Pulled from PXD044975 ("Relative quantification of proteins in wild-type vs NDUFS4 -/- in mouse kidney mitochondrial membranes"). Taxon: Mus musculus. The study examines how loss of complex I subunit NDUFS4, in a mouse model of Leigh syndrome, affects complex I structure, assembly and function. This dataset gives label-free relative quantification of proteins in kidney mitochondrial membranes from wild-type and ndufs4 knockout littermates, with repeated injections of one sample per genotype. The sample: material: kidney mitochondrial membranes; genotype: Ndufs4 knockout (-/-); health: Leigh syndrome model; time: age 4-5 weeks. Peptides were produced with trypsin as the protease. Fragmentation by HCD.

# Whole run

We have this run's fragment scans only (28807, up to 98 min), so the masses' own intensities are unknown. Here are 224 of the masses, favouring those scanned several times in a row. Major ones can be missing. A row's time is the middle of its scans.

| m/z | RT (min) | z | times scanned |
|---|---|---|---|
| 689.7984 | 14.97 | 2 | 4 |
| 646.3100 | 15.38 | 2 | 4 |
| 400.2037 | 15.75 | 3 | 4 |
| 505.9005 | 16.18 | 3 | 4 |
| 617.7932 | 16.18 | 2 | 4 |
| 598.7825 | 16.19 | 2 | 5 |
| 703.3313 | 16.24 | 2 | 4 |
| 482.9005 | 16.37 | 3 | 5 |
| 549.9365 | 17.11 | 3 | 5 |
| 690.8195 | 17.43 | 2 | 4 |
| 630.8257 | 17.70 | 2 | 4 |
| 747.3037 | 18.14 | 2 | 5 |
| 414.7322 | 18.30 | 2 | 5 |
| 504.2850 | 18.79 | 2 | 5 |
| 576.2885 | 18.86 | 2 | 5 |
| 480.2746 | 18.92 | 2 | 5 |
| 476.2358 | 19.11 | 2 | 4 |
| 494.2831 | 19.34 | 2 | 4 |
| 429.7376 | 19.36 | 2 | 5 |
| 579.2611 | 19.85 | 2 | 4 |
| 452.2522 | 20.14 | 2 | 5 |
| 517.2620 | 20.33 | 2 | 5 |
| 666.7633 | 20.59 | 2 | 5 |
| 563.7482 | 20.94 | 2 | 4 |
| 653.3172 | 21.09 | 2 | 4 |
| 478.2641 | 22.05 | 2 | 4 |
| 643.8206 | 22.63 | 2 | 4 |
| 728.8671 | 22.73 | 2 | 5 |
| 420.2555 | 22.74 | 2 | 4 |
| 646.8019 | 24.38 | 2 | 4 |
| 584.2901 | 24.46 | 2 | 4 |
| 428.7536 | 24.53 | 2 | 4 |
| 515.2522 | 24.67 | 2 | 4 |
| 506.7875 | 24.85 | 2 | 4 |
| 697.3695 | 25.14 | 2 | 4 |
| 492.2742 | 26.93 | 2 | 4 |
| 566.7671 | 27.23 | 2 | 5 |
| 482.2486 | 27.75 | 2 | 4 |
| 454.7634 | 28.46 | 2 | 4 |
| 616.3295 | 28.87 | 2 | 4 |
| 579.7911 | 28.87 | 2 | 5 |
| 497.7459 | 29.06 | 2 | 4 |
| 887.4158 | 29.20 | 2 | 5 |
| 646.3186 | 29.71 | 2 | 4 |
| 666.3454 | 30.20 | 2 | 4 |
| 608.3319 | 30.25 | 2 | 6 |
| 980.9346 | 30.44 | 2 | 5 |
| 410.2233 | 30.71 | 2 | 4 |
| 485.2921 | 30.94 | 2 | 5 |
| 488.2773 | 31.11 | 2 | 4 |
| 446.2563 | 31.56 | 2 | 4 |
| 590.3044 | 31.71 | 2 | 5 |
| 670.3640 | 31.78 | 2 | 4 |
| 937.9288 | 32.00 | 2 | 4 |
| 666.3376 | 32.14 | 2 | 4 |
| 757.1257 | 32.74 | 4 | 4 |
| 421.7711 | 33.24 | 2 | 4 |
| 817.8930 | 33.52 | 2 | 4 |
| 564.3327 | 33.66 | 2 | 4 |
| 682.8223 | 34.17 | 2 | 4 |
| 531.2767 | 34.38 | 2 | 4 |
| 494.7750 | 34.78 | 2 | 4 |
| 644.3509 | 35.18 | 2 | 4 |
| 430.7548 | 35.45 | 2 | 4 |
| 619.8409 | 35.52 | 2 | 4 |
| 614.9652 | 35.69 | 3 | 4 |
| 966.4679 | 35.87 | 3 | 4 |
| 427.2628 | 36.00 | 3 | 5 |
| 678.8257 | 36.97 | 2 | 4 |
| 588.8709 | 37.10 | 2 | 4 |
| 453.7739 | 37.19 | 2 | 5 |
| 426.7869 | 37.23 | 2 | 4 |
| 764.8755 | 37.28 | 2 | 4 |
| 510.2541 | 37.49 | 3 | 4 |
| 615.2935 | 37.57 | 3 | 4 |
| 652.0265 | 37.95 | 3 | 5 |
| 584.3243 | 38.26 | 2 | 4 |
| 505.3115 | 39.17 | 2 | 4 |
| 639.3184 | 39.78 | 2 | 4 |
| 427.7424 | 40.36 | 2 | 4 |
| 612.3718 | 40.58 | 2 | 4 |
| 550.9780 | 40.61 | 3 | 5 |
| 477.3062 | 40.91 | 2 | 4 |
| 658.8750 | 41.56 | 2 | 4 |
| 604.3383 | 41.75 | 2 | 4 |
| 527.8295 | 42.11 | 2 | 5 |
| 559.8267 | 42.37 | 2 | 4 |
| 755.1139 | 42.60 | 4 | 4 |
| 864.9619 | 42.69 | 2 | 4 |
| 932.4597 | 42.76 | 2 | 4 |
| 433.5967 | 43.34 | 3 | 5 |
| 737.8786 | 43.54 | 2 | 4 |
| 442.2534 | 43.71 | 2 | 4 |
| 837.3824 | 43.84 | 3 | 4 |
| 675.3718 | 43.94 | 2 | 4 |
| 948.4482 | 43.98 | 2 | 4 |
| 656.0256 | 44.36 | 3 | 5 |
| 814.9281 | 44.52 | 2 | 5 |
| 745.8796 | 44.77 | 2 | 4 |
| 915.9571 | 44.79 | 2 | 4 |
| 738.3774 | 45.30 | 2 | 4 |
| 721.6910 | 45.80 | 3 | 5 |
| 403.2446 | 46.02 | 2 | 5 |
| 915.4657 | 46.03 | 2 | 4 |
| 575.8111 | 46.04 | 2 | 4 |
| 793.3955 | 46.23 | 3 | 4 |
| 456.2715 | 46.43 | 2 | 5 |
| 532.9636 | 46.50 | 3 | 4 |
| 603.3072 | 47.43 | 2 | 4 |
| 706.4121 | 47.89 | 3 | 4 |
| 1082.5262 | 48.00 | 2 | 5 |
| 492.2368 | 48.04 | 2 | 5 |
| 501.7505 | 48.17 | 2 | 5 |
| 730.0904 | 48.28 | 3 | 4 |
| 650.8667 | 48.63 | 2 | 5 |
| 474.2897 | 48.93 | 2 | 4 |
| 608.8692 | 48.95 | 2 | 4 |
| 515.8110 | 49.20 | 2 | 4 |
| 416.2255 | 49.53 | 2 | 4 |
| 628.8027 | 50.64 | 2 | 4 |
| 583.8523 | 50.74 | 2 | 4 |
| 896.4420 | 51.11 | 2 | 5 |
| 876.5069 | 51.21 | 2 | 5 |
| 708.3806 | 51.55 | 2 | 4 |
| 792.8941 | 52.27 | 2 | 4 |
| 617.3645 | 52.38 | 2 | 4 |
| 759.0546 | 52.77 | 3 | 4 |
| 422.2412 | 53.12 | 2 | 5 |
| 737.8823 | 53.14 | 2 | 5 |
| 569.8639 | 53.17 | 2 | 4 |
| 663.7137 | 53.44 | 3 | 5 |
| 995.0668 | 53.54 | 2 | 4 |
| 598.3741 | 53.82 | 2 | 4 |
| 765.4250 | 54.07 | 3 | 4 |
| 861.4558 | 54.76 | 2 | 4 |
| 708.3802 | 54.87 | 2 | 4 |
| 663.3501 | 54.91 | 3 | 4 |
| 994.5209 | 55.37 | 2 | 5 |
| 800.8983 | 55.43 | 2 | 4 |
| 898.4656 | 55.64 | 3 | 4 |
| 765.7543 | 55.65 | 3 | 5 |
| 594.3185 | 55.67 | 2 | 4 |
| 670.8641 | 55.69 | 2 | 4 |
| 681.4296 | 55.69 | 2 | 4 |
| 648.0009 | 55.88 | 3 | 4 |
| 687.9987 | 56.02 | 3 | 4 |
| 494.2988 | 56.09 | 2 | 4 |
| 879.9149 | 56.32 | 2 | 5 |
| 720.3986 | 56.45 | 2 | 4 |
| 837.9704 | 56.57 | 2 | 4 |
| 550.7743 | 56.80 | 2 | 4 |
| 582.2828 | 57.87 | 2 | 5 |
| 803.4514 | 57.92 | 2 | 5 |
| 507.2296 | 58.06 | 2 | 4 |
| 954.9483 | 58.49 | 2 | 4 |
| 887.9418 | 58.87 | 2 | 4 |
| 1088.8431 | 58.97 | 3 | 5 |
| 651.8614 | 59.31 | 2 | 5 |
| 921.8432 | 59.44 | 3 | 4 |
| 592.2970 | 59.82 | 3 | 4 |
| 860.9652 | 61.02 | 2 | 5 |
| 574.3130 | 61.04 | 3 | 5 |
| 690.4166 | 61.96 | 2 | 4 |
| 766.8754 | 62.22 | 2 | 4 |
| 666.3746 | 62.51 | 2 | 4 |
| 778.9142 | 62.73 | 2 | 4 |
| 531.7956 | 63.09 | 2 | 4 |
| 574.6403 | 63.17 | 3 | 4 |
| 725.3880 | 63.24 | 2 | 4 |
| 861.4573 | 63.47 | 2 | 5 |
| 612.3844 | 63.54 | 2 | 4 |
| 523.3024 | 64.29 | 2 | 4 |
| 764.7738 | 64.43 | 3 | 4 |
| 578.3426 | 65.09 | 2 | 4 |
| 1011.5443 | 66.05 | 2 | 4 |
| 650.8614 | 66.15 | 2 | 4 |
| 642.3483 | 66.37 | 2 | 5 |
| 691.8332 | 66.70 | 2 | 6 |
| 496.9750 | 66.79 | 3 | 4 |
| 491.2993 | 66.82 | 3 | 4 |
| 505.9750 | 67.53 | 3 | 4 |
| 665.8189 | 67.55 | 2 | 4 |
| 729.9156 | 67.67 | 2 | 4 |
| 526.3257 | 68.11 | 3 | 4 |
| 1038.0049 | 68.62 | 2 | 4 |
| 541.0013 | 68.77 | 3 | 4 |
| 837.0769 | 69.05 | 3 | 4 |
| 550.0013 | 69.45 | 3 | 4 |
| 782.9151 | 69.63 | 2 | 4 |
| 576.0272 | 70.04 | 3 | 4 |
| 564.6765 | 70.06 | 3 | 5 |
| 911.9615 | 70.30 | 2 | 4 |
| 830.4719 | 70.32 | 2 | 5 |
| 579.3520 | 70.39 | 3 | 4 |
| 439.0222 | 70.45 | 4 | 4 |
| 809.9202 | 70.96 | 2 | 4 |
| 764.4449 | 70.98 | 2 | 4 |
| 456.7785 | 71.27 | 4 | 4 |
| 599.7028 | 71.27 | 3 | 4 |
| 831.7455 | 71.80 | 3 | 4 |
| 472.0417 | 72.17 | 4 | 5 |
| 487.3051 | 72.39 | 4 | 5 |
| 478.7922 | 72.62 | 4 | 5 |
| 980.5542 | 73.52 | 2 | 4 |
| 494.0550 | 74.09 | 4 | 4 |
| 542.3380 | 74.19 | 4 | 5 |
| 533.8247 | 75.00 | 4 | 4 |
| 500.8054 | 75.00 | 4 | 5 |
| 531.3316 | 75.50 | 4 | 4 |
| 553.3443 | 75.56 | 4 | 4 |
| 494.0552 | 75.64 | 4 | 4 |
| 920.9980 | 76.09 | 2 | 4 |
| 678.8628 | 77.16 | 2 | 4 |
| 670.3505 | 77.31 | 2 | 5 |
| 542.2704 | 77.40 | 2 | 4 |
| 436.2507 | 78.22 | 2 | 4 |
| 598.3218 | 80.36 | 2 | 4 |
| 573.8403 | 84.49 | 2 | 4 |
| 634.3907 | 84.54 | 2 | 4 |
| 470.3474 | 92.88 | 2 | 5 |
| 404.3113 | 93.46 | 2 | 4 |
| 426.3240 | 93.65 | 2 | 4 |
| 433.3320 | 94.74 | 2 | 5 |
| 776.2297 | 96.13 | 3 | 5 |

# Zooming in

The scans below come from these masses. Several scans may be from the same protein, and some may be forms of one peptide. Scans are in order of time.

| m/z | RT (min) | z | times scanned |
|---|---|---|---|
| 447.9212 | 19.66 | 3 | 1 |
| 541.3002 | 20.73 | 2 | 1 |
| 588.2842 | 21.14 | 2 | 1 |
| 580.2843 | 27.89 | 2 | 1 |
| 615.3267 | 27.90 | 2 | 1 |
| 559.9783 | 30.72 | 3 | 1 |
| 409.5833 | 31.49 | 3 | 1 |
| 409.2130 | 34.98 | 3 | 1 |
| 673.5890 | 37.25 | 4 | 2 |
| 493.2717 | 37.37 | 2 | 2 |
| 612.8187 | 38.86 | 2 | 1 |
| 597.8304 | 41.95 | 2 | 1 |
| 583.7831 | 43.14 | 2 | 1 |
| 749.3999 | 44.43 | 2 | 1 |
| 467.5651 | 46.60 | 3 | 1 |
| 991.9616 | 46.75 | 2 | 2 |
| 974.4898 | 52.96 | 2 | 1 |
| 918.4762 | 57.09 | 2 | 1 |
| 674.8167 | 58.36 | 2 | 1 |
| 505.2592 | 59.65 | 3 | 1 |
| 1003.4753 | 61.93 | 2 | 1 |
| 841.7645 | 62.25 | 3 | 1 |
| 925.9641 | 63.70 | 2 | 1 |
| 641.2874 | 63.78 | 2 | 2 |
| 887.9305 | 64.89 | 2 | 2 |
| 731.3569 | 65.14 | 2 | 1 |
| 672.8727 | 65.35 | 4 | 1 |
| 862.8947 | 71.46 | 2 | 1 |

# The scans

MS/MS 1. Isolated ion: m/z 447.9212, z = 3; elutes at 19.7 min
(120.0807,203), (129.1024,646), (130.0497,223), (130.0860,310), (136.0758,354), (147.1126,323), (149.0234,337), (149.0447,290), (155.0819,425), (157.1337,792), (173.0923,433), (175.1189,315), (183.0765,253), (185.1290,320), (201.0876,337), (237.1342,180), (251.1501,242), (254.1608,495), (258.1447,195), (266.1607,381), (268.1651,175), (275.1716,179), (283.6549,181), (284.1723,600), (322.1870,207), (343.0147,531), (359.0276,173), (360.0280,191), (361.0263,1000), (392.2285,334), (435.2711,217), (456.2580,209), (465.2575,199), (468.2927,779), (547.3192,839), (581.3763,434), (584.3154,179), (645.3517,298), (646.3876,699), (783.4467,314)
Ions assigned: 129.1024 [y1-H2O]; 254.1608 [b2]; 147.1126 [y1]; 130.0860 [y1-NH3]; 645.3517 [y5]; 465.2575 [b4-H2O]; 258.1447 [y2-NH3]; 283.6549 [b5-H2O²⁺]; 237.1342 [b2-NH3]; 275.1716 [y2]; 584.3154 [b5]
Possible peptides:
1. RPQTTLEQLQK - 0.99

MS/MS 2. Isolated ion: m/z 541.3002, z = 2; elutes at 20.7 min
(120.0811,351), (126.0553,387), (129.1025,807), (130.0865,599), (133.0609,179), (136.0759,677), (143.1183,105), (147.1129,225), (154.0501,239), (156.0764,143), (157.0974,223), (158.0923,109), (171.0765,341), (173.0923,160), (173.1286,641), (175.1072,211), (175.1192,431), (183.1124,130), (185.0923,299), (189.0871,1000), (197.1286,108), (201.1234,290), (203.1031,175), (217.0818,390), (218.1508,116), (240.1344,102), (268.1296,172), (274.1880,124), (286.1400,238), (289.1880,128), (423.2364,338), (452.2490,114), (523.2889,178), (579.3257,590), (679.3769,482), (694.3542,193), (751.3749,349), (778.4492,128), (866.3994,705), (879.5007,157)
Ions assigned: 129.1025 [y1-H2O]; 136.0759 [imm. Y]; 130.0865 [y1-NH3]; 679.3769 [y7]; 185.0923 [b2-H2O]; 201.1234 [y2-NH3]; 286.1400 [b3-H2O]; 147.1129 [y1]; 175.1072 [a2]; 523.2889 [y5]; 203.1031 [b2]; 879.5007 [y9]; 289.1880 [y3]; 778.4492 [y8]; 218.1508 [y2]; 452.2490 [y4]
Possible peptides:
1. TTTVGVAYAAK - 0.99

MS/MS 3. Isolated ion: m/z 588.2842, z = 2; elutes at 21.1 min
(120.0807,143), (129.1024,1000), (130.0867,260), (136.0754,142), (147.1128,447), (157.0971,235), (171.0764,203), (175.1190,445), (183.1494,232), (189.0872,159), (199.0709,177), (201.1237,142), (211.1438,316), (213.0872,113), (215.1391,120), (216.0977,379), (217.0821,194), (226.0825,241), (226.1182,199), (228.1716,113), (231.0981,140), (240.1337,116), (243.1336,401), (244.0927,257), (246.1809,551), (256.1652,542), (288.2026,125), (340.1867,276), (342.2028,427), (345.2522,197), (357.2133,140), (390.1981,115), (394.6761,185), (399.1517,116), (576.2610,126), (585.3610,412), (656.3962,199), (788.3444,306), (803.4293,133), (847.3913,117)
Ions assigned: 129.1024 [y1-H2O]; 246.1809 [y2]; 147.1128 [y1]; 342.2028 [int. IEV]; 585.3610 [y5]; 216.0977 [a2]; 340.1867 [int. PIE]; 130.0867 [y1-NH3]; 244.0927 [b2]; 226.0825 [b2-H2O]; 656.3962 [y6]; 357.2133 [y3-H2O]; 803.4293 [y7]; 228.1716 [y2-H2O]
Possible peptides:
1. NEEM(ox)APIEVK - 0.99

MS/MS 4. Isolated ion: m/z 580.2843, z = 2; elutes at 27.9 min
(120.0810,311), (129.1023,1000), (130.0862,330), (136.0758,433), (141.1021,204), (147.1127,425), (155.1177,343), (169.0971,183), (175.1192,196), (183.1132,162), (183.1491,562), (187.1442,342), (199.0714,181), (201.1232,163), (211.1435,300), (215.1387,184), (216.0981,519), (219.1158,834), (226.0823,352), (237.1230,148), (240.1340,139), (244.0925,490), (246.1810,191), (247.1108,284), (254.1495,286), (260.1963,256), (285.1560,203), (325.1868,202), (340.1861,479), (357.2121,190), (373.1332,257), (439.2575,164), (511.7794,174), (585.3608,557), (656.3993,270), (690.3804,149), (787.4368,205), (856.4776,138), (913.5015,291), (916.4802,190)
Relative to scan 3, this peptide measures about 16.00 Da lighter. Shared peaks include scan 3's b2, y1, y2, y5 and y6. Shifted by that mass: scan 3's y7 to 787.4368.
Ions assigned: 129.1023 [y1-H2O]; 585.3608 [y5]; 216.0981 [a2]; 244.0925 [b2]; 340.1861 [int. PIE]; 147.1127 [y1]; 226.0823 [b2-H2O]; 130.0862 [y1-NH3]; 656.3993 [y6]; 373.1332 [b3]; 787.4368 [y7]; 246.1810 [y2]; 916.4802 [y8]; 357.2121 [y3-H2O]; 439.2575 [int. PIEV]
Possible peptides:
1. NEEMAPIEVK - 0.99

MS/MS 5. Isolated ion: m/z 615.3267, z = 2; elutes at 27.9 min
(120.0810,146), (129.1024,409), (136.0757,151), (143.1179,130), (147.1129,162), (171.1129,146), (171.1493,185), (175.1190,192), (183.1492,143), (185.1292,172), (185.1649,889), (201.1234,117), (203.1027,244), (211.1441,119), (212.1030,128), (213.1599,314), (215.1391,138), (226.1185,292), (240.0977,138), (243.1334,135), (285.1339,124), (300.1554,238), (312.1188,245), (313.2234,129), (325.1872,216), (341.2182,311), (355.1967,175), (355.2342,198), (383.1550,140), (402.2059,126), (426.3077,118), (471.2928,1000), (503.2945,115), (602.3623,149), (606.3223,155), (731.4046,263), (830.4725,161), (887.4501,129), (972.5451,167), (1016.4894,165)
Ions assigned: 731.4046 [y6]; 312.1188 [b3-NH3]; 175.1190 [y1]; 972.5451 [y9]; 830.4725 [y7]; 606.3223 [p-H2O²⁺]; 602.3623 [y5]; 383.1550 [b4-NH3]; 240.0977 [b2-H2O]; 503.2945 [y4]
Possible peptides:
1. QEAAVEVSQLR - 0.99

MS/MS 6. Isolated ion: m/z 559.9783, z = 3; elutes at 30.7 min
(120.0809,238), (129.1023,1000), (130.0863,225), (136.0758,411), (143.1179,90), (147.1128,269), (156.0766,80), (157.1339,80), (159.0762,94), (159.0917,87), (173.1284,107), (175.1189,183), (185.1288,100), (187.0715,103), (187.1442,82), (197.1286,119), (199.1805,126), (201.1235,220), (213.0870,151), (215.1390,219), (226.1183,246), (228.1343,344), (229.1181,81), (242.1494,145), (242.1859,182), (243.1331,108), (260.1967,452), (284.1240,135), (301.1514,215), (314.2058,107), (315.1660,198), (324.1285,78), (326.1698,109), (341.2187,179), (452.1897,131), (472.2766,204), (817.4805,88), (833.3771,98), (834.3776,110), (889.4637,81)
Ions assigned: 129.1023 [y1-H2O]; 260.1967 [y2]; 147.1128 [y1]; 130.0863 [y1-NH3]; 472.2766 [y4]; 242.1859 [y2-H2O]; 452.1897 [b4]; 834.3776 [b8-H2O]; 326.1698 [int. PDL]; 187.0715 [b2]; 159.0762 [a2]; 324.1285 [b3]
Possible peptides:
1. ADHQIETGLLKPDLK - 0.90

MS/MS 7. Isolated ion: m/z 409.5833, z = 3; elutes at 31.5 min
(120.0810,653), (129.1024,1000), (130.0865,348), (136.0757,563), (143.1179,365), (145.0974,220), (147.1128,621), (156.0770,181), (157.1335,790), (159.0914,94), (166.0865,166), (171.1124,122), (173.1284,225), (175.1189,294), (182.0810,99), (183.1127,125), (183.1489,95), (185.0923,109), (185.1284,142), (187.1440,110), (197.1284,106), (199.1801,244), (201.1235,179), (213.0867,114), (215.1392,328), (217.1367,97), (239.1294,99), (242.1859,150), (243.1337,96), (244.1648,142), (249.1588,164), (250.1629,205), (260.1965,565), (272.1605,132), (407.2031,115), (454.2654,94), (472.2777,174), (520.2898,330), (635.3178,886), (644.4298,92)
Compared with scan 6, the neutral mass is about 451.18 Da lighter. Shared peaks include that scan's y1, y2 and y4.
Ions assigned: 129.1024 [y1-H2O]; 147.1128 [y1]; 260.1965 [y2]; 130.0865 [y1-NH3]; 215.1392 [a2]; 472.2777 [y4]; 242.1859 [y2-H2O]; 272.1605 [int. TGL]; 243.1337 [b2]; 454.2654 [y4-H2O]
Possible peptides:
1. IETGLLKPDLK - 0.85

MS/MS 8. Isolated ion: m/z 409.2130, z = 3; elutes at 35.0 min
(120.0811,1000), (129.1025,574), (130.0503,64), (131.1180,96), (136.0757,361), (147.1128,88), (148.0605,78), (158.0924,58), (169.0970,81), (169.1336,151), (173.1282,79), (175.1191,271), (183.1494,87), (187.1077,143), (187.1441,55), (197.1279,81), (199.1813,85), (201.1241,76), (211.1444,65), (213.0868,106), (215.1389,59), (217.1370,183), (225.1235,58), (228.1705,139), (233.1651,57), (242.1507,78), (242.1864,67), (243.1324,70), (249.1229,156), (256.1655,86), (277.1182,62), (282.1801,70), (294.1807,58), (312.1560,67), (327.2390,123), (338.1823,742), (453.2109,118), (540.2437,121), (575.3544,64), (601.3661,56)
Ions assigned: 120.0811 [imm. F]; 338.1823 [y2]; 136.0757 [imm. Y]; 175.1191 [y1]; 169.1336 [int. VP-CO]; 228.1705 [b2]; 327.2390 [b3]; 540.2437 [y4]; 453.2109 [y3]; 213.0868 [int. PD]; 197.1279 [int. VP]; 312.1560 [int. VPD]; 211.1444 [b2-NH3]; 158.0924 [y1-NH3]
Possible peptides:
1. VKVPDFSDYR - 0.99

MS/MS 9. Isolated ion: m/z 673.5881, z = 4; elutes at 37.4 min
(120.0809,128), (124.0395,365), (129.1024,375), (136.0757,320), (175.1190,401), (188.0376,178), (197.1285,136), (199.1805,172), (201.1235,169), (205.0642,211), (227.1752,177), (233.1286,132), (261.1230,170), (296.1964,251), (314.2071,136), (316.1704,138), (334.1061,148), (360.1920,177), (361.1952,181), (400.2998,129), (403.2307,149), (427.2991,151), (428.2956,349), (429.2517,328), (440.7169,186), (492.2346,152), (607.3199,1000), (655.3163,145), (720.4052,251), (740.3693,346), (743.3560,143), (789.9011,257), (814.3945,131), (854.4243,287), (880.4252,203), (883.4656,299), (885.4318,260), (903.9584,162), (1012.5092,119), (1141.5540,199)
Ions assigned: 175.1190 [y1]; 740.3693 [y12²⁺]; 854.4243 [y14²⁺]; 885.4318 [b8]; 789.9011 [y13²⁺]; 880.4252 [y7]; 440.7169 [y7²⁺]; 903.9584 [y15²⁺]; 403.2307 [y3]; 655.3163 [y5]; 743.3560 [b6]; 814.3945 [b7]
Possible peptides:
1. KEIDQEAAVEVSQLRDPQHDLDR - 0.90

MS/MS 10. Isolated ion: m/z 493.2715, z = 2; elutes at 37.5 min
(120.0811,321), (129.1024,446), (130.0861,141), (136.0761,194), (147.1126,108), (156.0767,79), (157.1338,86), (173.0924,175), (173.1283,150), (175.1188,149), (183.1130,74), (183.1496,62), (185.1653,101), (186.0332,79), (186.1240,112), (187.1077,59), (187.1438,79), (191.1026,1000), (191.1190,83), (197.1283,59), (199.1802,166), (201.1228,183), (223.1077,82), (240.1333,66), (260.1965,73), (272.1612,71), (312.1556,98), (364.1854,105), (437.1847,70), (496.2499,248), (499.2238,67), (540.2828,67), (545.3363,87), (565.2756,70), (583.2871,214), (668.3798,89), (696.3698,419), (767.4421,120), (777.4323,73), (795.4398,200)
Ions assigned: 191.1026 [y2]; 696.3698 [b6]; 120.0811 [imm. F]; 583.2871 [b5]; 795.4398 [b7]; 136.0761 [imm. Y]; 201.1228 [int. VT]; 173.0924 [y2-H2O]; 173.1283 [int. VT-CO]; 767.4421 [a7]; 186.1240 [b2]; 364.1854 [int. SYL]; 668.3798 [a6]; 183.1130 [int. VT-H2O]; 777.4323 [b7-H2O]; 272.1612 [y3-H2O]; 565.2756 [b5-H2O]
Possible peptides:
1. KGFSYLVTA - 0.98

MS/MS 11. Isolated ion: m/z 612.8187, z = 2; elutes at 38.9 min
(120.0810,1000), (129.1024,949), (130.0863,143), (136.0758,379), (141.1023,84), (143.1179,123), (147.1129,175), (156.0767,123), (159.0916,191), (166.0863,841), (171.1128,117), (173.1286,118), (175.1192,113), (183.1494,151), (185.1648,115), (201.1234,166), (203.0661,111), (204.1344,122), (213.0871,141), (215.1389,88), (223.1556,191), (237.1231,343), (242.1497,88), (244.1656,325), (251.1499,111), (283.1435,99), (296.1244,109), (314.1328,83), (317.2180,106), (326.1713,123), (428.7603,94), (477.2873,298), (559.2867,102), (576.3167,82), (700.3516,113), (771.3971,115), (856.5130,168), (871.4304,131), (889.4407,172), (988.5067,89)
Ions assigned: 120.0810 [imm. F]; 166.0863 [y1]; 136.0758 [imm. Y]; 237.1231 [y2]; 889.4407 [b8]; 871.4304 [b8-H2O]; 296.1244 [int. PDT-H2O]; 559.2867 [b5-NH3]; 988.5067 [b9]; 314.1328 [int. PDT]; 576.3167 [b5]
Possible peptides:
1. KIGYNPDTVAF - 0.80

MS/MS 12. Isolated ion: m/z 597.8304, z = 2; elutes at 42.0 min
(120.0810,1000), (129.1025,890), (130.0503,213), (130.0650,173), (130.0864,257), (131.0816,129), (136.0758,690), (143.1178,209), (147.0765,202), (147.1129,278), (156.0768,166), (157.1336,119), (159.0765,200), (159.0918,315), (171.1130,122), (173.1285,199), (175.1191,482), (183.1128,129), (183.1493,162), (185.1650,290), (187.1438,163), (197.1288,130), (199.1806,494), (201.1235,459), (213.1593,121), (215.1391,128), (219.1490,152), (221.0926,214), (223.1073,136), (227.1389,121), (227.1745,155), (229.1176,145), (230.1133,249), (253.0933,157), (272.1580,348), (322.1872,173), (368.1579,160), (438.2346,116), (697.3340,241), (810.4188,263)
Ions assigned: 129.1025 [y1-H2O]; 136.0758 [imm. Y]; 201.1235 [y2-NH3]; 272.1580 [b3]; 147.1129 [y1]; 810.4188 [y8]; 130.0864 [y1-NH3]; 697.3340 [y7]; 159.0765 [b2]; 131.0816 [a2]; 438.2346 [y4]
Possible peptides:
1. SALIIGMAYGAK - 0.99

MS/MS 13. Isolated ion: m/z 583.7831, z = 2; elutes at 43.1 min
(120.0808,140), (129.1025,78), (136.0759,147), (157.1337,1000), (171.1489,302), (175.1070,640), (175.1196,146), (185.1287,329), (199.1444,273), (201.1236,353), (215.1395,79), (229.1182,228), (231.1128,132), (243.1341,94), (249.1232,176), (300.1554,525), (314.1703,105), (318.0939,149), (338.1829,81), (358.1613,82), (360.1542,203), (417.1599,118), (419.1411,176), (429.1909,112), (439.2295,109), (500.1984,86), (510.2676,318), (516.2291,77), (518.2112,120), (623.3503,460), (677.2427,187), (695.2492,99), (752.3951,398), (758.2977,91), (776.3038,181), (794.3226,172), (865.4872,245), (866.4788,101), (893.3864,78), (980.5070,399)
Ions assigned: 175.1070 [y2]; 360.1542 [b3-H2O]; 677.2427 [b6-H2O]; 776.3038 [b7-H2O]; 249.1232 [a2]; 419.1411 [int. TSDD]; 794.3226 [b7]; 318.0939 [int. SDD]; 120.0808 [imm. F]; 417.1599 [int. SDDV]; 314.1703 [int. DVV]; 695.2492 [b6]; 893.3864 [b8]
Possible peptides:
1. EFTSDDVVVVG - 0.90

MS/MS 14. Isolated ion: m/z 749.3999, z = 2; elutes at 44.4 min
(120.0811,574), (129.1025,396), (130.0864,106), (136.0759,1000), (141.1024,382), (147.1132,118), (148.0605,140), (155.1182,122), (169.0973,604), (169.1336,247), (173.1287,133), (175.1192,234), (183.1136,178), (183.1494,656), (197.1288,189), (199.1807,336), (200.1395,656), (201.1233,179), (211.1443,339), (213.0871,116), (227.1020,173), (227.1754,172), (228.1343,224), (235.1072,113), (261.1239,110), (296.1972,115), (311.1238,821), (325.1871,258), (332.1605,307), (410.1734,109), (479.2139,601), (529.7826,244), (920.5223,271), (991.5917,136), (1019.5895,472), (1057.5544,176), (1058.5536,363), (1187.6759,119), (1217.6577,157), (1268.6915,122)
Ions assigned: 136.0759 [imm. Y]; 311.1238 [y2]; 169.0973 [b2-NH3]; 479.2139 [y4]; 1019.5895 [b10]; 332.1605 [int. PAY]; 920.5223 [b9]; 325.1871 [int. PLN]; 148.0605 [y1]; 991.5917 [a10]; 1187.6759 [b12]
Possible peptides:
1. KGPAPLNLEVPAYE - 0.80

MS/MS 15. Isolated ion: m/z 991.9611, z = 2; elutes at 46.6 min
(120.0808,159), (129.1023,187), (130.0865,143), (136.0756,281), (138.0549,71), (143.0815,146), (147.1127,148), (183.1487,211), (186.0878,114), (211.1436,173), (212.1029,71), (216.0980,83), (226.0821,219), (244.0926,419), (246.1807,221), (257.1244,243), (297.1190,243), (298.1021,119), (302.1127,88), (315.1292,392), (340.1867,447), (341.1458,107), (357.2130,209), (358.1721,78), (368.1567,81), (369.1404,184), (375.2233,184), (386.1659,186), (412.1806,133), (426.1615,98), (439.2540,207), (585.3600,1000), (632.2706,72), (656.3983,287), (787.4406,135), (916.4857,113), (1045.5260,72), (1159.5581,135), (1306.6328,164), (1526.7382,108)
Compared with scan 4, this peptide measures about 823.35 Da heavier. Shared peaks include scan 4's y1, y2, y5, y6, y7 and y8.
Ions assigned: 585.3600 [y5]; 340.1867 [int. PIE]; 244.0926 [int. NE]; 315.1292 [int. ANE]; 656.3983 [y6]; 136.0756 [imm. Y]; 297.1190 [int. ANE-H2O]; 257.1244 [b3]; 246.1807 [y2]; 226.0821 [int. NE-H2O]; 183.1487 [int. PI-CO]; 357.2130 [y3-H2O]; 439.2540 [int. PIEV]; 129.1023 [y1-H2O]; 386.1659 [b4]; 369.1404 [b4-NH3]; 375.2233 [y3]; 211.1436 [int. PI]; 1306.6328 [y11]; 120.0808 [imm. F]; 147.1127 [y1]; 143.0815 [b2]; 130.0865 [y1-NH3]; 1159.5581 [y10]; 787.4406 [y7]; 186.0878 [int. AN]; 916.4857 [y8]; 216.0980 [int. NE-CO]; 368.1567 [b4-H2O]; 358.1721 [a4]; 1045.5260 [y9]
Possible peptides:
1. AANEAGYFNEEMAPIEVK - 0.99

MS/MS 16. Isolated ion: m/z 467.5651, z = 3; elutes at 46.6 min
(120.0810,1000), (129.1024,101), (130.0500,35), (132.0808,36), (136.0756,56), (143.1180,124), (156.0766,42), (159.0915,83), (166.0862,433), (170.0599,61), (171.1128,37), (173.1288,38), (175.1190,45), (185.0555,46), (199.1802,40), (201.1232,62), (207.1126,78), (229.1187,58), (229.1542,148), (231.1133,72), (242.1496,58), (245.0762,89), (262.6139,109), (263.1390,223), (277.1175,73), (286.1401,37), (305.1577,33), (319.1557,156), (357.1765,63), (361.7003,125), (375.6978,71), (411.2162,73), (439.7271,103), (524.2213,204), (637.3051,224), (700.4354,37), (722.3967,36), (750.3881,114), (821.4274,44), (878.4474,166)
Ions assigned: 120.0810 [imm. F]; 166.0862 [y1]; 637.3051 [b5]; 524.2213 [b4]; 878.4474 [b8]; 319.1557 [b5²⁺]; 143.1180 [int. GI-CO]; 750.3881 [b6]; 262.6139 [b4²⁺]; 439.7271 [b8²⁺]; 245.0762 [int. DE]; 277.1175 [y2-H2O]; 411.2162 [b7²⁺]; 375.6978 [b6²⁺]; 357.1765 [int. AGID]; 201.1232 [int. DL-CO]; 242.1496 [int. IAG]; 229.1187 [int. DL]; 821.4274 [b7]; 286.1401 [int. GID]; 171.1128 [int. GI]; 722.3967 [a6]
Possible peptides:
1. DRHDLIAGIDEF - 0.99

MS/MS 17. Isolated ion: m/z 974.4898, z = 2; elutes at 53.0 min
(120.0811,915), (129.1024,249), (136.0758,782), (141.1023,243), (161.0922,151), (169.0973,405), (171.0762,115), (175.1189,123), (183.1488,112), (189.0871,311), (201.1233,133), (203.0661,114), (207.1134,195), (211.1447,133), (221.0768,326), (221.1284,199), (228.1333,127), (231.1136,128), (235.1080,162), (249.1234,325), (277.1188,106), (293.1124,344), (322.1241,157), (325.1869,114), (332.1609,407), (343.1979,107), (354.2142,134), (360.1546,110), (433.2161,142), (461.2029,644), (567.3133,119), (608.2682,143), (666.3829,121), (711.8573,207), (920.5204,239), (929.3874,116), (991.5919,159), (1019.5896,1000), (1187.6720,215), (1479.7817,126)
Ions assigned: 1019.5896 [b10]; 120.0811 [imm. F]; 136.0758 [imm. Y]; 461.2029 [int. PAYE]; 332.1609 [int. PAY]; 169.0973 [b2-NH3]; 293.1124 [int. YE]; 221.0768 [y2]; 249.1234 [int. FT]; 189.0871 [int. TS]; 920.5204 [b9]; 1187.6720 [b12]; 221.1284 [int. FT-CO]; 207.1134 [int. AY-CO]; 235.1080 [int. AY]; 991.5919 [a10]; 322.1241 [y3]; 161.0922 [int. TS-CO]; 608.2682 [int. PAYEF]; 354.2142 [b4]; 211.1447 [int. PL]; 231.1136 [int. FT-H2O]; 228.1333 [int. LN]; 1479.7817 [b14]; 666.3829 [int. PLNLEV]; 567.3133 [int. PLNLE]; 929.3874 [y8]; 171.0762 [int. TS-H2O]; 203.0661 [y2-H2O]; 325.1869 [int. PLN]; 183.1488 [int. PL-CO]; 277.1188 [int. EF]
Possible peptides:
1. KGPAPLNLEVPAYEFTSD - 0.90

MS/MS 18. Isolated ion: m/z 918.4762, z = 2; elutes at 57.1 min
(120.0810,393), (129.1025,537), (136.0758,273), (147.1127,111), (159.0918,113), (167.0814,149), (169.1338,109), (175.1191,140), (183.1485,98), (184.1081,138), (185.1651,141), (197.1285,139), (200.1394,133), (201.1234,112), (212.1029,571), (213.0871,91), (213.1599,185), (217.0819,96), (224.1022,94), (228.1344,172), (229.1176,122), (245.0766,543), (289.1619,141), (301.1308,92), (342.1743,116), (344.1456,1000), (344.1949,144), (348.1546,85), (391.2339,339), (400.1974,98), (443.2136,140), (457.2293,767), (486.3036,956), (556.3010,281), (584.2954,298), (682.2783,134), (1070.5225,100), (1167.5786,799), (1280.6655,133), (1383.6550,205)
Ions assigned: 344.1456 [b3]; 486.3036 [y4]; 1167.5786 [y10]; 457.2293 [b4]; 245.0766 [b2]; 584.2954 [y10²⁺]; 556.3010 [b5]; 213.1599 [int. VI]; 185.1651 [int. VI-CO]; 175.1191 [y1]; 1280.6655 [y11]; 229.1176 [int. EV]; 159.0918 [imm. W]; 201.1234 [int. EV-CO]; 1070.5225 [y9]; 217.0819 [a2]; 213.0871 [int. DP]
Possible peptides:
1. DEVIVLPPGEWDPTIR - 0.99

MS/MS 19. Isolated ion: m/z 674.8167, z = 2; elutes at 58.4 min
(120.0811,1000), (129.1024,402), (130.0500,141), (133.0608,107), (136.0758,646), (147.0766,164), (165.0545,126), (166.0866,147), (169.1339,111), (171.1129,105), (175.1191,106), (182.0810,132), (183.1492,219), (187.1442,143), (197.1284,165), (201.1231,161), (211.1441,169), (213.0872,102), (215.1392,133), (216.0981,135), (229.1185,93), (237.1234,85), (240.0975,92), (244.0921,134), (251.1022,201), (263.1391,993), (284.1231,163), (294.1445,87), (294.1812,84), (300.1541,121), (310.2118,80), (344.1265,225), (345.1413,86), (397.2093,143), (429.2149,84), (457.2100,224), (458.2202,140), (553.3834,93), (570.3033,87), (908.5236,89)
Ions assigned: 120.0811 [imm. F]; 263.1391 [y2]; 344.1265 [int. PMD]; 457.2100 [b4]; 183.1492 [a2]; 211.1441 [b2]; 166.0866 [y1]; 570.3033 [b5]; 429.2149 [a4]
Possible peptides:
1. IPMDIMEQQPF - 0.99

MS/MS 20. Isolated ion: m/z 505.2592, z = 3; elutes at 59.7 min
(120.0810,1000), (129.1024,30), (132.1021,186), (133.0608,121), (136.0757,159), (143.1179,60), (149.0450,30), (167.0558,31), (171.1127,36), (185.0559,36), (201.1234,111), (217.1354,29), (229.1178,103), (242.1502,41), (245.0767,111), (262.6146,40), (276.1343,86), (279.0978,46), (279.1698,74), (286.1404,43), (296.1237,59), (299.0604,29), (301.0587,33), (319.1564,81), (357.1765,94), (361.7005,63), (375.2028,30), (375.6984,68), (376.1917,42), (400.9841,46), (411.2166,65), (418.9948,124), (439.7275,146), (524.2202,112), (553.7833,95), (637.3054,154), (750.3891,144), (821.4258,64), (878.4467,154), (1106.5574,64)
Compared with scan 16, this peptide measures about 113.08 Da heavier. Recurring here: scan 16's b5, b5²⁺, b6, b6²⁺, b7, b7²⁺, b8 and b8²⁺. Shifted by that mass: scan 16's y1 to 279.1698 (y2 here).
Ions assigned: 120.0810 [imm. F]; 132.1021 [y1]; 878.4467 [b8]; 637.3054 [b5]; 439.7275 [b8²⁺]; 750.3891 [b6]; 524.2202 [b4]; 201.1234 [int. DL-CO]; 245.0767 [int. DE]; 229.1178 [int. DL]; 553.7833 [b10²⁺]; 357.1765 [int. AGID]; 319.1564 [b5²⁺]; 279.1698 [y2]; 375.6984 [b6²⁺]; 411.2166 [b7²⁺]; 1106.5574 [b10]; 821.4258 [b7]; 143.1179 [int. GI-CO]; 286.1404 [int. GID]; 242.1502 [int. IAG]; 262.6146 [b4²⁺]; 171.1127 [int. GI]
Possible peptides:
1. DRHDLIAGIDEFL - 0.99

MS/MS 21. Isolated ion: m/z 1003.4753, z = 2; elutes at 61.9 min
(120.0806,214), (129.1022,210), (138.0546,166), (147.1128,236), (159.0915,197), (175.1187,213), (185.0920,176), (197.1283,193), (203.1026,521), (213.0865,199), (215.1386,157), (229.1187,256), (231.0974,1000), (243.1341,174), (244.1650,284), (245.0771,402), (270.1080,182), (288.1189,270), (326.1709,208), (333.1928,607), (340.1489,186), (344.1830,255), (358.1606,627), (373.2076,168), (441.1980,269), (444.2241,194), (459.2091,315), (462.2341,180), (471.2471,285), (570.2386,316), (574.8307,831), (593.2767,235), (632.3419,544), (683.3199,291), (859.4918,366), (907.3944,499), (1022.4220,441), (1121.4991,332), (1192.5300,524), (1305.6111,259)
Ions assigned: 231.0974 [b2]; 358.1606 [int. ELD]; 333.1928 [y2]; 1192.5300 [y10]; 203.1026 [a2]; 907.3944 [y7]; 1022.4220 [y8]; 245.0771 [int. DE]; 1121.4991 [y9]; 570.2386 [b5-H2O]; 459.2091 [b4]; 683.3199 [b6-H2O]; 471.2471 [int. LDEL]; 441.1980 [b4-H2O]; 1305.6111 [y11]; 229.1187 [int. LD]; 344.1830 [b3]; 147.1128 [y1]; 593.2767 [y4]; 129.1022 [y1-H2O]; 326.1709 [b3-H2O]; 213.0865 [b2-H2O]; 159.0915 [imm. W]; 444.2241 [y3-H2O]; 340.1489 [int. ELD-H2O]; 462.2341 [y3]; 243.1341 [int. EL]; 215.1386 [int. EL-CO]
Possible peptides:
1. TELDELLAVDGQEMEWK - 0.99

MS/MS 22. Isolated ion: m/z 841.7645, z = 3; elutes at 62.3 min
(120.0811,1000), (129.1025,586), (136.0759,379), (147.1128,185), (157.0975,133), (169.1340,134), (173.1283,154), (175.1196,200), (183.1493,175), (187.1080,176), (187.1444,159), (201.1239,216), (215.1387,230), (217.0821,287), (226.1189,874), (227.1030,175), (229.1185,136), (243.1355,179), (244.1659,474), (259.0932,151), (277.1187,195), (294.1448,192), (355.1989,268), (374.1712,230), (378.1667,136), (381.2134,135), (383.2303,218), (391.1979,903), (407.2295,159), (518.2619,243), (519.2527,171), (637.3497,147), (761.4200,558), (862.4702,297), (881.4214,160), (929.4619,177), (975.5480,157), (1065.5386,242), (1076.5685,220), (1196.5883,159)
Ions assigned: 120.0811 [imm. F]; 129.1025 [y1-H2O]; 761.4200 [y6]; 244.1659 [y2]; 136.0759 [imm. Y]; 862.4702 [y7]; 217.0821 [b2]; 355.1989 [int. PEK]; 518.2619 [int. PEKY]; 147.1128 [y1]; 929.4619 [b8]; 407.2295 [y3]; 975.5480 [y8]; 381.2134 [y6²⁺]
Possible peptides:
1. TDVNKIEEFLEETLTPEKYPK - 0.90

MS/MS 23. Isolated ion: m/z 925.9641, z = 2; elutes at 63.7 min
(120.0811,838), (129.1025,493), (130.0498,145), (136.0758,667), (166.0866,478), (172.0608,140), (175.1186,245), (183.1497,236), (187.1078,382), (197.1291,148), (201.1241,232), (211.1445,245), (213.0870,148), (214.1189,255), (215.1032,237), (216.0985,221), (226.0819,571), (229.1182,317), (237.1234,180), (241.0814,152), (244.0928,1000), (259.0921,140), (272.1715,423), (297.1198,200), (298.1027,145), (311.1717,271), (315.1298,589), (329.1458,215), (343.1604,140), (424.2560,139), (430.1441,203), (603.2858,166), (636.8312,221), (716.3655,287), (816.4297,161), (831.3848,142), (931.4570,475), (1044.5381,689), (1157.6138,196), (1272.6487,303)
Ions assigned: 120.0811 [imm. F]; 1044.5381 [b10]; 315.1298 [int. NEA]; 166.0866 [y1]; 931.4570 [b9]; 1272.6487 [b12]; 311.1717 [b4-H2O]; 636.8312 [b12²⁺]; 329.1458 [int. DVN]; 297.1198 [int. NEA-H2O]; 1157.6138 [b11]; 237.1234 [y2]; 816.4297 [b8]; 343.1604 [int. VNE]; 424.2560 [b5-H2O]
Possible peptides:
1. AGLSLKDMDLIDVNEAF - 0.90

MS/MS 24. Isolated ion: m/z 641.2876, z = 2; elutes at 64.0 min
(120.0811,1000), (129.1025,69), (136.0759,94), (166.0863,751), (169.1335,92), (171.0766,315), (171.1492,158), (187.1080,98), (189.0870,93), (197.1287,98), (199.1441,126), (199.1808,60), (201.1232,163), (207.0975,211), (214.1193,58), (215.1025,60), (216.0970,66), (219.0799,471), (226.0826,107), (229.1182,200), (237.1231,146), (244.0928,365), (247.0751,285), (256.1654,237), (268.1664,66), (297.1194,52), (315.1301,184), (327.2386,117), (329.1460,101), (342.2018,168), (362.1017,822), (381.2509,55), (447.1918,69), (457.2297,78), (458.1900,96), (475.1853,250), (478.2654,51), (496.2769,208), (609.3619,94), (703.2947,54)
Against scan 23, this peptide measures about 569.35 Da lighter. Shared peaks include that scan's y1 and y2. Moved by the same mass: scan 23's b8 to 247.0751 (b2 here), b9 to 362.1017 (b3 here), b10 to 475.1853 (b4 here), b12 to 703.2947 (b6 here).
Ions assigned: 120.0811 [imm. F]; 362.1017 [b3]; 166.0863 [y1]; 219.0799 [a2]; 244.0928 [int. NE]; 247.0751 [b2]; 475.1853 [b4]; 229.1182 [int. DL]; 315.1301 [int. NEA]; 342.2018 [int. DLI]; 201.1232 [int. DL-CO]; 237.1231 [y2]; 226.0826 [int. NE-H2O]; 329.1460 [int. DVN]; 187.1080 [int. DV-CO]; 458.1900 [int. DVNE]; 457.2297 [int. DLID]; 447.1918 [a4]; 216.0970 [int. NE-CO]; 215.1025 [int. DV]; 214.1193 [int. VN]; 703.2947 [b6]; 297.1194 [int. NEA-H2O]
Possible peptides:
1. DMDLIDVNEAF - 0.99

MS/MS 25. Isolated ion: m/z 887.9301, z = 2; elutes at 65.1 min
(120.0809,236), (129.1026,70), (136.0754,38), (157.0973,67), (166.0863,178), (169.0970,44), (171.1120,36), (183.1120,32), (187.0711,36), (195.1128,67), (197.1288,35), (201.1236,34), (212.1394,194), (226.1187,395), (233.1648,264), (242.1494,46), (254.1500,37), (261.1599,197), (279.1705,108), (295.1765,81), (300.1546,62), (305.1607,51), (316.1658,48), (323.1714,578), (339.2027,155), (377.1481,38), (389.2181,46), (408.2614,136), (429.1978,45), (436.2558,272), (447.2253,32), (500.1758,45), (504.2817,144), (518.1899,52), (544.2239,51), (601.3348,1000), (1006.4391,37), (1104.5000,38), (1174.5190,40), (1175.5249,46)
Ions assigned: 601.3348 [y5]; 323.1714 [int. PPQ]; 226.1187 [int. PQ]; 436.2558 [int. PPQL]; 233.1648 [a2]; 120.0809 [imm. F]; 261.1599 [b2]; 166.0863 [y1]; 339.2027 [int. PQL]; 504.2817 [y4]; 279.1705 [y2]; 195.1128 [int. PP]; 300.1546 [int. LGE]; 1175.5249 [b11 13C]; 389.2181 [y3-H2O]; 242.1494 [int. QL]; 429.1978 [int. LGEE]; 169.0970 [int. PA]; 1174.5190 [b11]; 1006.4391 [b9]; 187.0711 [int. GE]; 171.1120 [int. LG]
Possible peptides:
1. FILGEEDDSPAPPQLF - 0.90

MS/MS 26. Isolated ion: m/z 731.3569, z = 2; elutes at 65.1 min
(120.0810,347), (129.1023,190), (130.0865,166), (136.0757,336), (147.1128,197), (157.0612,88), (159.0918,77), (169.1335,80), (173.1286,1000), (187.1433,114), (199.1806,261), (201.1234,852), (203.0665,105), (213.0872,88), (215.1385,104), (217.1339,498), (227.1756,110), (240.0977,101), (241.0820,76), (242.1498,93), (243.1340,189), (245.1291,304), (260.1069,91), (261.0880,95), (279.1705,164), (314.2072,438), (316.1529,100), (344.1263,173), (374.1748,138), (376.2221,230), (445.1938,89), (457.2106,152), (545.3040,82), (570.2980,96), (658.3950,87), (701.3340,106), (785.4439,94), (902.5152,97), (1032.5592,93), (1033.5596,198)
Against scan 19, this peptide measures about 113.08 Da heavier. Recurring here: that scan's b4 and b5. Shifted by that mass: scan 19's y1 to 279.1705 (y2 here), y2 to 376.2221 (y3 here).
Ions assigned: 120.0810 [imm. F]; 376.2221 [y3]; 279.1705 [y2]; 457.2106 [b4]; 701.3340 [b6]; 570.2980 [b5]
Possible peptides:
1. IPMDIMEQQPFL - 0.80

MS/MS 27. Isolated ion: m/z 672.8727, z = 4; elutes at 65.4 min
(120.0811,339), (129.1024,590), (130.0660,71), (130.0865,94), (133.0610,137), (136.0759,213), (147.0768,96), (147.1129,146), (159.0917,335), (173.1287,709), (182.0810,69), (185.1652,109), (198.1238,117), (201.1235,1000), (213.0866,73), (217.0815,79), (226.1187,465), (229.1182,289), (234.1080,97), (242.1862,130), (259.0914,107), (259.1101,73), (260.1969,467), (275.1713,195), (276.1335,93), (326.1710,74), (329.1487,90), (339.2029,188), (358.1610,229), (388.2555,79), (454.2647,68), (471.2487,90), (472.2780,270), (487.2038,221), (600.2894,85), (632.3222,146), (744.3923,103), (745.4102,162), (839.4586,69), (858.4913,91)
Against scan 6, this peptide measures about 1010.55 Da heavier. Shared peaks include that scan's y1, y2 and y4.
Ions assigned: 201.1235 [b2]; 173.1287 [a2]; 129.1024 [y1-H2O]; 260.1969 [y2]; 472.2780 [y4]; 339.2029 [int. LPQ]; 147.1129 [y1]; 242.1862 [y2-H2O]; 130.0865 [y1-NH3]; 326.1710 [int. PDL]; 839.4586 [y15²⁺]; 454.2647 [y4-H2O]
Possible peptides:
1. SLPQLVEMIADHQIETGLLKPDLK - 0.60

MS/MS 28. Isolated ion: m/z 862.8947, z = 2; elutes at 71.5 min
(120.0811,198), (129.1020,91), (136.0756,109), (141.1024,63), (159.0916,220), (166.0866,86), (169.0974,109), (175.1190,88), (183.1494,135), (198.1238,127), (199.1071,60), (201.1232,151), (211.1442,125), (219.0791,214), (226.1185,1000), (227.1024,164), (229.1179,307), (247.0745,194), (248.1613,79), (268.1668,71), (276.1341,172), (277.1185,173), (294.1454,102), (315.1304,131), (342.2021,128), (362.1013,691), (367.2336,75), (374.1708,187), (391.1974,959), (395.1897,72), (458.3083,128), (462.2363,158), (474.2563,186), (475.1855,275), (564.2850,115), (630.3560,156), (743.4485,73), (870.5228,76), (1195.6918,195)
Against scan 24, the neutral mass is about 443.21 Da heavier. Shared peaks include scan 24's b2, b3, b4 and y1.
Ions assigned: 226.1185 [int. PQ]; 391.1974 [y3]; 362.1013 [b3]; 229.1179 [int. DL]; 475.1855 [b4]; 219.0791 [a2]; 120.0811 [imm. F]; 247.0745 [b2]; 374.1708 [y3-NH3]; 277.1185 [y2-NH3]; 276.1341 [y2-H2O]; 462.2363 [y4]; 201.1232 [int. DL-CO]; 315.1304 [int. NEA]; 342.2021 [int. DLI]; 198.1238 [int. PQ-CO]; 169.0974 [int. AP]; 294.1454 [y2]; 166.0866 [y1]; 141.1024 [int. AP-CO]
Possible peptides:
1. DMDLIDVNEAFAPQF - 0.99

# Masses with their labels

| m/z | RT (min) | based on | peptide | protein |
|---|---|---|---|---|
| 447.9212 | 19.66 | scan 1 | RPQTTLEQLQK | Acaa2 |
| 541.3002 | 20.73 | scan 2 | TTTVGVAYAAK | Uqcrfs1 |
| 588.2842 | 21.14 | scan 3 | NEEM(ox)APIEVK | Acaa2 |
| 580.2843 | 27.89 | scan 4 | NEEMAPIEVK | Acaa2 |
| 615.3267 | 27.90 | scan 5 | QEAAVEVSQLR | Uqcrfs1 |
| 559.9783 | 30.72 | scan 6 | ADHQIETGLLKPDLK | Slc4a4 |
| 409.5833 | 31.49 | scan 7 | IETGLLKPDLK | Slc4a4 |
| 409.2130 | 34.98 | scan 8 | VKVPDFSDYR | Uqcrfs1 |
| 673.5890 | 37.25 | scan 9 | KEIDQEAAVEVSQLRDPQHDLDR | Uqcrfs1 |
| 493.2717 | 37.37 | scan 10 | KGFSYLVTA | Uqcrfs1 |
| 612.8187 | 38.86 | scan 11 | KIGYNPDTVAF (uncertain) | Eef1a1, if the peptide is right |
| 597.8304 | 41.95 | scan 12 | SALIIGMAYGAK | Atp5me |
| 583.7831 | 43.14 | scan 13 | EFTSDDVVVVG | Uqcrfs1 |
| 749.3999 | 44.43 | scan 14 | KGPAPLNLEVPAYE (uncertain) | Uqcrfs1, if the peptide is right |
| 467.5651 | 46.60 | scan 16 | DRHDLIAGIDEF | Slc4a4 |
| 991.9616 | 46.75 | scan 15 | AANEAGYFNEEMAPIEVK | Acaa2 |
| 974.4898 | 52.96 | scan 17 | KGPAPLNLEVPAYEFTSD | Uqcrfs1 |
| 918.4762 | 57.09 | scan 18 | DEVIVLPPGEWDPTIR | Slc4a4 |
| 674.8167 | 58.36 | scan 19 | IPMDIMEQQPF | Slc4a4 |
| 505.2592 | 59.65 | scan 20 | DRHDLIAGIDEFL | Slc4a4 |
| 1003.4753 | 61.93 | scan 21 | TELDELLAVDGQEMEWK | Slc4a4 |
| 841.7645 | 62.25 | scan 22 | TDVNKIEEFLEETLTPEKYPK | Clic5 |
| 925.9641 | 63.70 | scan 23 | AGLSLKDMDLIDVNEAF | Acaa2 |
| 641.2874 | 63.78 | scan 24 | DMDLIDVNEAF | Acaa2 |
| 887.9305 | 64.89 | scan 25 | FILGEEDDSPAPPQLF | Slc4a4 |
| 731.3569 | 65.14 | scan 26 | IPMDIMEQQPFL (uncertain) | Slc4a4, if the peptide is right |
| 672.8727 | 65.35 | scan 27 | SLPQLVEMIADHQIETGLLKPDLK (uncertain) | Slc4a4, if the peptide is right |
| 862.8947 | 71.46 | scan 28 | DMDLIDVNEAFAPQF | Acaa2 |

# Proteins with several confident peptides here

- Scans 1, 3, 4, 15, 23, 24 and 28: 6 peptides of 3-ketoacyl-CoA thiolase, mitochondrial (Acaa2, Q8BWT1). These scans cover residues 192-209, 224-234 and 307-327 of its 397 residues.
- Scans 2, 5, 8, 9, 10, 13 and 17: 7 peptides of Cytochrome b-c1 complex subunit Rieske, mitochondrial (Uqcrfs1, Q9CR68). These scans cover residues 83-92, 111-130, 182-204 and 251-274 of its 274 residues. Scan 14 may belong here too.
- Scans 6, 7, 16, 18, 19, 20, 21 and 25: 8 peptides of Electrogenic sodium bicarbonate cotransporter 1 (Slc4a4, O88343). These scans cover residues 94-126, 187-201, 362-390 and 1047-1057 of its 1079 residues. Scans 26 and 27 may belong here too.